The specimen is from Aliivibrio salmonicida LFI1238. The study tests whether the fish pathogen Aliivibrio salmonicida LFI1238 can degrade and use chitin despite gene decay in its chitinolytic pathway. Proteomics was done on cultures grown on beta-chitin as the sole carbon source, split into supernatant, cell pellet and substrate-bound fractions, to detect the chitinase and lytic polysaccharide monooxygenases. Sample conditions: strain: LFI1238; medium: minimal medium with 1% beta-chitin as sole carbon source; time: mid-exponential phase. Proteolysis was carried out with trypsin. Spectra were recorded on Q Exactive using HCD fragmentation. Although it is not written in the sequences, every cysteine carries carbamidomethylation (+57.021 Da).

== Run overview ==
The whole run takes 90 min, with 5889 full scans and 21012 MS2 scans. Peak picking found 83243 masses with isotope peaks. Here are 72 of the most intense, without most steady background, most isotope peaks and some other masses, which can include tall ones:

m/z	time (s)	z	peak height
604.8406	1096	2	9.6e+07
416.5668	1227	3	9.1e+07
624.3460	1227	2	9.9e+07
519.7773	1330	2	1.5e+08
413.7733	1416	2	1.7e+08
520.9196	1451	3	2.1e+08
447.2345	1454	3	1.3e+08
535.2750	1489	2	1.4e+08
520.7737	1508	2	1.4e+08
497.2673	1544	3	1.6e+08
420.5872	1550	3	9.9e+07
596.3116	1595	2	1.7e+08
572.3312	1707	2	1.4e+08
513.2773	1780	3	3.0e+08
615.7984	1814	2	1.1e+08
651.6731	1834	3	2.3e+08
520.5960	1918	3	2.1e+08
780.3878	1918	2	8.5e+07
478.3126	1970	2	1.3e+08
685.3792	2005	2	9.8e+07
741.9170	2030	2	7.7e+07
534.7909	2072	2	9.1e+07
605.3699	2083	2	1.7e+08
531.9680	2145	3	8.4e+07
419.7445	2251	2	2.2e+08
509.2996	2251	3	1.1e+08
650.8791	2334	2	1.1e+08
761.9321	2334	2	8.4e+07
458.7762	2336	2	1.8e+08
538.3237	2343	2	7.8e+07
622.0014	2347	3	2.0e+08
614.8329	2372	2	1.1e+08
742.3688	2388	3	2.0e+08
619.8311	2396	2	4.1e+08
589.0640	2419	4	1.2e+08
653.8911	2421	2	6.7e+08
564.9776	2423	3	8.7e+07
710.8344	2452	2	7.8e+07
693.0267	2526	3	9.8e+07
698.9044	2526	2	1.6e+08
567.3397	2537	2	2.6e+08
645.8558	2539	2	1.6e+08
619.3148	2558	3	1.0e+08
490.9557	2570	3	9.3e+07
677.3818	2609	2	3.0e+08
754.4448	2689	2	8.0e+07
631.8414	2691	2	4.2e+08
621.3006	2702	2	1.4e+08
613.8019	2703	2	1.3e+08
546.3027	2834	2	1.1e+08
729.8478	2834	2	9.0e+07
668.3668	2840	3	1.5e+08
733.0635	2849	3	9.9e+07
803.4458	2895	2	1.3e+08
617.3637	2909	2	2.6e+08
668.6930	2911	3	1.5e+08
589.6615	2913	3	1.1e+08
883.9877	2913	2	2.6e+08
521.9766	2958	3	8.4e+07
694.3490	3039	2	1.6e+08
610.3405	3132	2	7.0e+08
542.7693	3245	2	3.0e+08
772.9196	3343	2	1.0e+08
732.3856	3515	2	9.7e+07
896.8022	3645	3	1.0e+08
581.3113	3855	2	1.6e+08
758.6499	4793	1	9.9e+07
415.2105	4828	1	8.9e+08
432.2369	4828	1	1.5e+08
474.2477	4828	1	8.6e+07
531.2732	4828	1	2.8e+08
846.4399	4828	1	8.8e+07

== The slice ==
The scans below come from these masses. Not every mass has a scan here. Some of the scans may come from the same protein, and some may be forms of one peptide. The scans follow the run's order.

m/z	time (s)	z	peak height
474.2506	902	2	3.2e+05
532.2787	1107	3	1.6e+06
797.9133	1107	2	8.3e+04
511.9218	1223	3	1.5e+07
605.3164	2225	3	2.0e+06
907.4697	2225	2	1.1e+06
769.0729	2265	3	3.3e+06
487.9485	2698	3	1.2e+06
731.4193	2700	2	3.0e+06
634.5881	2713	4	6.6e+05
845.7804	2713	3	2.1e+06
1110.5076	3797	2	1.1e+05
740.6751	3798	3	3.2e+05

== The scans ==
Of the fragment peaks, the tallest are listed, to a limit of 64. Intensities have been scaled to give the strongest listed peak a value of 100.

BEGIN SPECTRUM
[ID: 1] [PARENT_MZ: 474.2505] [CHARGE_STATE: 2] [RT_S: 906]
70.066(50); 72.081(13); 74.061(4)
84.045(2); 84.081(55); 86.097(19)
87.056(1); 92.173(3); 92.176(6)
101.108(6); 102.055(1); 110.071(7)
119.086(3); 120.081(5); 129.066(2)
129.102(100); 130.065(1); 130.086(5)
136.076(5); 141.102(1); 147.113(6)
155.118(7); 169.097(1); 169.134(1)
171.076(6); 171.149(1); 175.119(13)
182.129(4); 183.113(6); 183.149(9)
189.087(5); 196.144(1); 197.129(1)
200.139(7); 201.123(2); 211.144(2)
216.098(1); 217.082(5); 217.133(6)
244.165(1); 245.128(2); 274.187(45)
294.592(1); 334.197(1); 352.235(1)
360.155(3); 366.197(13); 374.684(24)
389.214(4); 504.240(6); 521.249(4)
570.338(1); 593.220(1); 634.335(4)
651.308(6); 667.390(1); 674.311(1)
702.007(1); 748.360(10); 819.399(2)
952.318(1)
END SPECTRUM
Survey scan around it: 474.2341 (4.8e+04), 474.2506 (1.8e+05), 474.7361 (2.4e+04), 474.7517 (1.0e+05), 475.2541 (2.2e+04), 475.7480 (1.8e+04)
Fragment assignments: y(1) 175.119; y(2) 274.187; y(3) 389.214; y(4) 504.240; y(5) 651.308; y(6) 748.360; y(6)(2+) 374.684; y(7) 819.399; b(2) 200.139; b(6) 674.311; b(2)-H2O 182.129; b(2)-NH3 183.113; a(1) 101.108; PFD internal 360.155; imm(P) 70.066; imm(V) 72.081; imm(K-NH3) 84.081; imm(F) 120.081
Call: KAPFDDVR (confident)
From: Oligopeptide transport system permease protein B (oppA, B6EH49)

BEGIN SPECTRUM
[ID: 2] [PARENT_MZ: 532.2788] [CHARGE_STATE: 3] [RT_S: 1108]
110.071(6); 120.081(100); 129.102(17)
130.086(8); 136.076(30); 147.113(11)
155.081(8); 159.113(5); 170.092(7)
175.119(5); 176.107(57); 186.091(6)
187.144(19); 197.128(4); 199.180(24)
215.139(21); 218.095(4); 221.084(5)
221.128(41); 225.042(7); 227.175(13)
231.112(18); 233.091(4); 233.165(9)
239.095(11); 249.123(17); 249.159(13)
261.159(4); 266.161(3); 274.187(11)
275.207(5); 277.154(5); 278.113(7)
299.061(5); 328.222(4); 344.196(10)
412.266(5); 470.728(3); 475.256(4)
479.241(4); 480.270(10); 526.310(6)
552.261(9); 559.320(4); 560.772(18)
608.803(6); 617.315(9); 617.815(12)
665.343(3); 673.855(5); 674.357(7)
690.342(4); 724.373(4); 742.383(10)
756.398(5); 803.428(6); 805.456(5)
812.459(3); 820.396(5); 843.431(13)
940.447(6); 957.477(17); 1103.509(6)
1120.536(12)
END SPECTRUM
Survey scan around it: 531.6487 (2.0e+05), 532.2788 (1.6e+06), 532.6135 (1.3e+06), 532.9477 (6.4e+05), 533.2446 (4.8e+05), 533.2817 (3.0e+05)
Fragment assignments: y(1) 147.113; y(2) 275.207; y(3) 412.266; y(4) 526.310; y(6) 742.383; y(7) 843.431; y(8) 957.477; y(8)(2+) 479.241; y(9) 1120.536; y(9)(2+) 560.772; y(10)(2+) 617.315; y(11)(2+) 673.855; y(12)(2+) 724.373; b(2) 249.123; y(1)-H2O 129.102; y(1)-NH3 130.086; y(8)-NH3 940.447; y(8)-NH3(2+) 470.728; y(9)-NH3 1103.509; y(9)-NH3(2+) 552.261; y(10)-NH3(2+) 608.803; y(11)-NH3(2+) 665.343; b(2)-H2O 231.112; b(3)-H2O 344.196; a(2) 221.128; TL-CO internal 187.144; TL-H2O internal 197.128; LL-CO internal 199.180; TL internal 215.139; LL internal 227.175; LY-CO internal 249.159; HK internal 266.161; LY internal 277.154; YN internal 278.113; TLL internal 328.222; imm(H) 110.071; imm(F) 120.081; imm(Y) 136.076; y(10)(2+)+i 617.815; y(11)(2+)+i 674.357
Call: FTLLYNTSENHKK (confident)
From: Oligopeptide transport system permease protein B (oppA, B6EH49)

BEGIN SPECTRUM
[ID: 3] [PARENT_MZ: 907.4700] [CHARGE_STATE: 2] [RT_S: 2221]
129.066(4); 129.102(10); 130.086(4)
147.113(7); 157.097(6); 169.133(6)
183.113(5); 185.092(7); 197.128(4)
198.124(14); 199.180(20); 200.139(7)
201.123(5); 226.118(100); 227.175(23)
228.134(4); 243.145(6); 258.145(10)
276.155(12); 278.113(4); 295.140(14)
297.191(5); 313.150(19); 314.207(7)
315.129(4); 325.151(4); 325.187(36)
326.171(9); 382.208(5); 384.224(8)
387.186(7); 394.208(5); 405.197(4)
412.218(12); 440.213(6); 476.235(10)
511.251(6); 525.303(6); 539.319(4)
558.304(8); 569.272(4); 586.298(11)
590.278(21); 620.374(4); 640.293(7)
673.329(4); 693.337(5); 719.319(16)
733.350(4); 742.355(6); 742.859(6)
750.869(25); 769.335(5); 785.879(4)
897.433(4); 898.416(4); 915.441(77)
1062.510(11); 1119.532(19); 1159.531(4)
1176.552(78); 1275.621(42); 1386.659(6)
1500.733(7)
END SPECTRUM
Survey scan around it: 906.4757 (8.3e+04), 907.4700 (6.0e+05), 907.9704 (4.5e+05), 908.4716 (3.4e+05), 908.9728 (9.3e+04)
Fragment assignments: y(1) 147.113; y(2) 276.155; y(3) 405.197; y(4) 476.235; y(5) 590.278; y(6) 719.319; y(8) 915.441; y(9) 1062.510; y(10) 1119.532; y(11) 1176.552; y(12) 1275.621; y(14) 1500.733; y(14)(2+) 750.869; b(2) 227.175; b(3) 314.207; b(5) 539.319; y(1)-H2O 129.102; y(1)-NH3 130.086; y(2)-H2O 258.145; y(3)-H2O 387.186; y(8)-H2O 897.433; y(8)-NH3 898.416; y(11)-NH3 1159.531; y(13)-NH3 1386.659; y(13)-H2O(2+) 693.337; y(14)-NH3(2+) 742.355; y(15)-NH3(2+) 785.879; b(6)-H2O 620.374; a(2) 199.180; VG internal 157.097; PV-CO internal 169.133; LS-H2O internal 183.113; SP internal 185.092; PV internal 197.128; PQ-CO internal 198.124; QV-CO internal 200.139; LS internal 201.123; PQ internal 226.118; QV internal 228.134; SPQ-H2O internal 295.140; SPQ internal 313.150; ENA internal 315.129; PQV internal 325.187; PVE internal 326.171; PQVG internal 382.208; SPQV internal 412.218; PVEN internal 440.213; PVENA internal 511.251; PQVGGF internal 586.298; PVENAE internal 640.293; y(14)-NH3(2+)+i 742.859
Call: LLSPQVGGFPVENAEEK (confident)
From: Oligopeptide transport system permease protein B (oppA, B6EH49)

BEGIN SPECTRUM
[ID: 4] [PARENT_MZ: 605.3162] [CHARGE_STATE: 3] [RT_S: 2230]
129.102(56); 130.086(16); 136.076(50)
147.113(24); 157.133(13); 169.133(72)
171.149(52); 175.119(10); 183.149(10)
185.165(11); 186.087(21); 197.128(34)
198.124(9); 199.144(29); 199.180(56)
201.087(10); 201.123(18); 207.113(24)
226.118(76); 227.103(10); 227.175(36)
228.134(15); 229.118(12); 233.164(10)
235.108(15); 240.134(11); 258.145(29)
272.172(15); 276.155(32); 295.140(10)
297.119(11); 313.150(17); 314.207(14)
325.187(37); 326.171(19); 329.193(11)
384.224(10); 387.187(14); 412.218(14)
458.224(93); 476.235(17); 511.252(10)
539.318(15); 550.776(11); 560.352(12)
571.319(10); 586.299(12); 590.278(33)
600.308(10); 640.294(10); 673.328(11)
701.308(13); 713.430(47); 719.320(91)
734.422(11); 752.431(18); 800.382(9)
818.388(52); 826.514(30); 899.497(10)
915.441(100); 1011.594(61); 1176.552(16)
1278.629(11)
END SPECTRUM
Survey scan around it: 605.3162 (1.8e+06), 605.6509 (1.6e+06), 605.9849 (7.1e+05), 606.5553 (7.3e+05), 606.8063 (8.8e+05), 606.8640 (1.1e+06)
Same neutral mass as scan 3, at another charge and at about the same time. The peaks in common include that scan's b(5), y(1), y(2), y(4), y(5), y(6), y(8) and y(11).
Fragment assignments: y(1) 147.113; y(2) 276.155; y(4) 476.235; y(5) 590.278; y(6) 719.320; y(7) 818.388; y(8) 915.441; y(8)(2+) 458.224; y(11) 1176.552; b(2) 227.175; b(3) 314.207; b(5) 539.318; b(8) 752.431; b(9) 899.497; y(1)-H2O 129.102; y(1)-NH3 130.086; y(2)-H2O 258.145; y(3)-H2O 387.187; y(6)-H2O 701.308; y(7)-H2O 800.382; b(8)-H2O 734.422; a(2) 199.180; PV-CO internal 169.133; NA internal 186.087; PV internal 197.128; PQ-CO internal 198.124; AE internal 201.087; LS internal 201.123; PQ internal 226.118; QV internal 228.134; VE internal 229.118; SPQ-H2O internal 295.140; SPQ internal 313.150; PQV internal 325.187; PVE internal 326.171; SPQV internal 412.218; PVENA internal 511.252; PQVGGF internal 586.299; PVENAE internal 640.294
Call: LLSPQVGGFPVENAEEK (confident)
From: Oligopeptide transport system permease protein B (oppA, B6EH49)

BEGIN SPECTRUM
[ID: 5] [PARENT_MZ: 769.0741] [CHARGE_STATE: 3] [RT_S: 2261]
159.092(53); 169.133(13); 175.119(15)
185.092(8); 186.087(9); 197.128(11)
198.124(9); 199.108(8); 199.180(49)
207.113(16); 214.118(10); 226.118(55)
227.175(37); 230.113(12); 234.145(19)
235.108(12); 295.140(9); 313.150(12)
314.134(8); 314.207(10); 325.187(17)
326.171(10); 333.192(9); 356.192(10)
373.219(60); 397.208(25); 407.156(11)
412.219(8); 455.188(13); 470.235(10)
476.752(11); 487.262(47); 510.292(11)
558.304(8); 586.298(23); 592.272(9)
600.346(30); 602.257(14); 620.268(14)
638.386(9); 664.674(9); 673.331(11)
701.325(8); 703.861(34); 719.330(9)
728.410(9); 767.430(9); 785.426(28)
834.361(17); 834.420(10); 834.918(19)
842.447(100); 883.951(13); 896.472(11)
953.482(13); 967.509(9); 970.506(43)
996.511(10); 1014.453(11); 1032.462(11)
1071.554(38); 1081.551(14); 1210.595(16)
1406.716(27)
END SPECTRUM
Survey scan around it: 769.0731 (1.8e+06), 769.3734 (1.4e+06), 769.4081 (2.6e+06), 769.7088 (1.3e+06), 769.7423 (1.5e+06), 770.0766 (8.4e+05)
Relative to scan 4, this peptide measures about 491.27 Da heavier. Shared peaks include that scan's b(2) and b(3). Shifted by that mass: that scan's y(2) to 767.430 (y(6) here), y(4) to 967.509 (y(8) here), y(5) to 1081.551 (y(9) here), y(6) to 1210.595 (y(10) here), y(8) to 1406.716 (y(12) here).
Fragment assignments: y(2) 234.145; y(3) 397.208; y(3)(2+) 199.108; y(4) 510.292; y(6) 767.430; y(7) 896.472; y(8) 967.509; y(9) 1081.551; y(10) 1210.595; y(12) 1406.716; y(12)(2+) 703.861; y(15)(2+) 834.420; y(16)(2+) 883.951; y(18)(2+) 996.511; y(18)(3+) 664.674; b(2) 227.175; b(3) 314.207; b(6) 638.386; a(2) 199.180; VGG internal 214.118; SPQ-H2O internal 295.140; SPQ internal 313.150; PQV internal 325.187; PVE internal 326.171; SPQV internal 412.219; PQVGGF internal 586.298; y(15)(2+)+i 834.918
Call: LLSPQVGGFPVENAEEKIYSK (confident)
From: Oligopeptide transport system permease protein B (oppA, B6EH49)

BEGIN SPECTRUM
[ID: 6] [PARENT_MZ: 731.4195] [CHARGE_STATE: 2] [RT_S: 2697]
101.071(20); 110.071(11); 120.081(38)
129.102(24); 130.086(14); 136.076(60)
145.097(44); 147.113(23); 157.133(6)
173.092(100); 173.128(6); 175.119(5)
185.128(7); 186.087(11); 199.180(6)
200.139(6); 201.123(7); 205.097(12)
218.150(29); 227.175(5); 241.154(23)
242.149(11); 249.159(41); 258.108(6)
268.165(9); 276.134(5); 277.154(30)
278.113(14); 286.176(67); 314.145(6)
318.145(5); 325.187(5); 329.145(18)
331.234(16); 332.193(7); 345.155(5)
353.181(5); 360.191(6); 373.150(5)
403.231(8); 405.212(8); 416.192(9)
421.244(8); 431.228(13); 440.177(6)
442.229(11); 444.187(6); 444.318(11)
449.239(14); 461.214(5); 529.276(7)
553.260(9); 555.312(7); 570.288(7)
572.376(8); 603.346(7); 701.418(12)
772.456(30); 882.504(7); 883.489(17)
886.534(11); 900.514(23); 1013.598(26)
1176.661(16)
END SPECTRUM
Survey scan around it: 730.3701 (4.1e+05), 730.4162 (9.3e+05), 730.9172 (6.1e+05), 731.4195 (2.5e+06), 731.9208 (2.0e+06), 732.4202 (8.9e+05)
Fragment assignments: y(1) 147.113; y(2) 218.150; y(3) 331.234; y(4) 444.318; y(5) 572.376; y(6) 701.418; y(7) 772.456; y(8) 900.514; y(9) 1013.598; y(10) 1176.661; b(2) 173.092; b(3) 286.176; b(4) 449.239; y(1)-H2O 129.102; y(1)-NH3 130.086; y(2)-H2O 200.139; y(2)-NH3 201.123; y(8)-H2O 882.504; y(8)-NH3 883.489; b(3)-H2O 268.165; b(4)-H2O 431.228; a(2) 145.097; a(4) 421.244; AI-CO internal 157.133; AI internal 185.128; LL-CO internal 199.180; LL internal 227.175; LQ internal 242.149; IY-CO internal 249.159; EQ internal 258.108; IY internal 277.154; QAE internal 329.145; YLQ internal 405.212; LQAE internal 442.229; imm(Q) 101.071; imm(Y) 136.076
Call: TAIYLQAEQLLAK (confident)
From: Oligopeptide transport system permease protein B (oppA, B6EH49)

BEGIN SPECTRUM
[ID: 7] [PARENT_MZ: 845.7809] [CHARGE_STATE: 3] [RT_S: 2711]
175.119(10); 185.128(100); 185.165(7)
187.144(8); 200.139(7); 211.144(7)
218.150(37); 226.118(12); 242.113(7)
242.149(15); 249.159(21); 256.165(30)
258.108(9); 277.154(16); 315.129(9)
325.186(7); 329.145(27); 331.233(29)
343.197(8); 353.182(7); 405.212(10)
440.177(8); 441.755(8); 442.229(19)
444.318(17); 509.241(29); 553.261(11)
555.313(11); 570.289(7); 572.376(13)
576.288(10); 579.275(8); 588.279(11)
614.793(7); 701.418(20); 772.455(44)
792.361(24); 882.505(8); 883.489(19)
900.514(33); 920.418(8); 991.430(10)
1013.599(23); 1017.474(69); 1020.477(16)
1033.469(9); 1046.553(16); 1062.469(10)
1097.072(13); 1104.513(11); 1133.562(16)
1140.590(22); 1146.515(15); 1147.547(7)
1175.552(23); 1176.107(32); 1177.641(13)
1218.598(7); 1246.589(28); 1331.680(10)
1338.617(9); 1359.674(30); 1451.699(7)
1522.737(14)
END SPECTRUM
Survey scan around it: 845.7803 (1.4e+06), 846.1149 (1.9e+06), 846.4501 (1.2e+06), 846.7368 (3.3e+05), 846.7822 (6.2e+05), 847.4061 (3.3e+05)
Against scan 6, the neutral mass is about 1073.50 Da heavier. Recurring here: that scan's y(2), y(3), y(4), y(5), y(6), y(7), y(8) and y(9). Shifted by that mass: that scan's b(2) to 1246.589 (b(12) here), b(3) to 1359.674 (b(13) here), b(4) to 1522.737 (b(14) here).
Fragment assignments: y(2) 218.150; y(3) 331.233; y(4) 444.318; y(5) 572.376; y(6) 701.418; y(7) 772.455; y(8) 900.514; y(9) 1013.599; y(18)(2+) 1046.553; y(19)(2+) 1097.072; y(20)(2+) 1140.590; y(21)(2+) 1176.107; b(2) 185.128; b(3) 256.165; b(4) 343.197; b(11) 1175.552; b(11)(2+) 588.279; b(12) 1246.589; b(13) 1359.674; b(14) 1522.737; y(2)-H2O 200.139; y(8)-H2O 882.505; y(8)-NH3 883.489; y(8)-H2O(2+) 441.755; b(4)-H2O 325.186; b(11)-H2O(2+) 579.275; b(12)-H2O(2+) 614.793; a(12) 1218.598; a(13) 1331.680; LQ internal 242.149; IY-CO internal 249.159; EQ internal 258.108; IY internal 277.154; QAE internal 329.145; YLQ internal 405.212; LQAE internal 442.229
Call: ALASTSEEERTAIYLQAEQLLAK (confident)
From: Oligopeptide transport system permease protein B (oppA, B6EH49)

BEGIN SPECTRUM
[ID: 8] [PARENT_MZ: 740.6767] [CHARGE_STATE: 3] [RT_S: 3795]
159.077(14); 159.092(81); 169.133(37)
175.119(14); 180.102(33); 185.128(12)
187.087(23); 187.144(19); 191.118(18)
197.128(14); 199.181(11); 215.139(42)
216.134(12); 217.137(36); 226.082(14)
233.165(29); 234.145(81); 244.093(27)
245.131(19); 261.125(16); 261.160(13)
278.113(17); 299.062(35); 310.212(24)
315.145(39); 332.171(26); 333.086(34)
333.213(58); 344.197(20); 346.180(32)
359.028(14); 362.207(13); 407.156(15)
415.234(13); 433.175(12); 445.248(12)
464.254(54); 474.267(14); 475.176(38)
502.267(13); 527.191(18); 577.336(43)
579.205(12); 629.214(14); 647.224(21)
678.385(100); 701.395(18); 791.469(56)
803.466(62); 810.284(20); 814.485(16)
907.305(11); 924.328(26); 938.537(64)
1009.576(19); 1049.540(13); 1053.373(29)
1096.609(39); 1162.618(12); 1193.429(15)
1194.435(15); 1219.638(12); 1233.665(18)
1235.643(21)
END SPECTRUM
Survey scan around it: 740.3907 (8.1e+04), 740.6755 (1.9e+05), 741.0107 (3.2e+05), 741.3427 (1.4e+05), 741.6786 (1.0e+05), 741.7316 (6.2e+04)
Fragment assignments: y(2) 234.145; y(3) 333.213; y(4) 464.254; y(5) 577.336; y(6) 678.385; y(7) 791.469; y(8) 938.537; y(9) 1009.576; y(10) 1096.609; b(3) 315.145; b(4) 475.176; b(6) 647.224; b(7) 810.284; b(8) 924.328; b(9) 1053.373; y(2)-H2O 216.134; b(6)-H2O 629.214; b(8)-NH3 907.305; b(11)-H2O 1193.429; AS internal 159.077; LT-CO internal 187.144; LT-H2O internal 197.128; LT internal 215.139; LM-CO internal 217.137; NE-H2O internal 226.082; FL-CO internal 233.165; NE internal 244.093; LM internal 245.131; FL internal 261.160; YN internal 278.113; CGD internal 333.086; LMV internal 344.197; TLM internal 346.180; FLT internal 362.207; YNE internal 407.156; TLMV internal 445.248; imm(W) 159.092; b(11)-H2O+i 1194.435
Call: AGWCGDYNEASAFLTLMVSK (confident)
From: Oligopeptide transport system permease protein B (oppA, B6EH49)

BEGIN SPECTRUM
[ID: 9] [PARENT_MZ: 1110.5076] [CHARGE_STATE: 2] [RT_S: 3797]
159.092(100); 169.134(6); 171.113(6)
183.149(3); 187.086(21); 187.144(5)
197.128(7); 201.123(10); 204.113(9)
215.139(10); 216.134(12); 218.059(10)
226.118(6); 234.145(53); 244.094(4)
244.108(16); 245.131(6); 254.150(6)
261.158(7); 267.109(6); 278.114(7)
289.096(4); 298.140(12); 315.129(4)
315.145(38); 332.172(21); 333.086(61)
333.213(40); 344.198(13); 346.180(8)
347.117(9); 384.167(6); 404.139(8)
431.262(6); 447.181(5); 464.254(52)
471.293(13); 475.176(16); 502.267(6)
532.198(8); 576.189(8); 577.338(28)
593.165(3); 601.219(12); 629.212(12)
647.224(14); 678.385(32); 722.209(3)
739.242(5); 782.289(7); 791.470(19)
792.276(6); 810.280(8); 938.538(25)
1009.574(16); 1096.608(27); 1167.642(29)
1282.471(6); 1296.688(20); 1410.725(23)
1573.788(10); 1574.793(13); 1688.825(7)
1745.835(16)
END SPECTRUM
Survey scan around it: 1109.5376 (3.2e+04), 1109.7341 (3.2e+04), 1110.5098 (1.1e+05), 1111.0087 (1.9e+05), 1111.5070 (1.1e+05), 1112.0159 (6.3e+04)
The same neutral mass as scan 8, at another charge and at about the same time. Recurring here: scan 8's y(3), y(4), y(5), y(6), y(7), y(8), y(9) and y(10).
Fragment assignments: y(2) 234.145; y(3) 333.213; y(4) 464.254; y(5) 577.338; y(6) 678.385; y(7) 791.470; y(8) 938.538; y(9) 1009.574; y(10) 1096.608; y(11) 1167.642; y(12) 1296.688; y(13) 1410.725; y(14) 1573.788; y(15) 1688.825; y(16) 1745.835; b(3) 315.145; b(4) 475.176; b(5) 532.198; b(6) 647.224; b(7) 810.280; b(12) 1282.471; y(2)-H2O 216.134; b(6)-H2O 629.212; b(7)-H2O 792.276; a(4) 447.181; a(7) 782.289; LT-CO internal 187.144; LT-H2O internal 197.128; LT internal 215.139; CG internal 218.059; NE internal 244.094; GW internal 244.108; LM internal 245.131; FL internal 261.158; YN internal 278.114; NEA internal 315.129; CGD internal 333.086; LMV internal 344.198; TLM internal 346.180; WC internal 347.117; GWC internal 404.139; imm(W) 159.092; y(14)+i 1574.793
Call: AGWCGDYNEASAFLTLMVSK (confident)
From: Oligopeptide transport system permease protein B (oppA, B6EH49)

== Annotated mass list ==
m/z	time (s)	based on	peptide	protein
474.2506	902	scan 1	KAPFDDVR	oppA
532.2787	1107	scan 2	FTLLYNTSENHKK	oppA
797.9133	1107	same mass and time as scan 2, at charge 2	FTLLYNTSENHKK	oppA
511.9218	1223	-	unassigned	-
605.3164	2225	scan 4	LLSPQVGGFPVENAEEK	oppA
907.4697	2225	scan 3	LLSPQVGGFPVENAEEK	oppA
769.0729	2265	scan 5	LLSPQVGGFPVENAEEKIYSK	oppA
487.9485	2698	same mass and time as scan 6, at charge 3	TAIYLQAEQLLAK	oppA
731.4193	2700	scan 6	TAIYLQAEQLLAK	oppA
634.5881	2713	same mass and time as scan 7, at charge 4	ALASTSEEERTAIYLQAEQLLAK	oppA
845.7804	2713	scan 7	ALASTSEEERTAIYLQAEQLLAK	oppA
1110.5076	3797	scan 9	AGWCGDYNEASAFLTLMVSK	oppA
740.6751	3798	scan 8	AGWCGDYNEASAFLTLMVSK	oppA

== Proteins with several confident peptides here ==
- Scans 1, 2, 3, 4, 5, 6, 7, 8 and 9: 7 peptides of Oligopeptide transport system permease protein B (oppA, B6EH49). These scans cover residues 318-325, 398-410, 451-470, 490-512 and 527-547 of its 554 residues.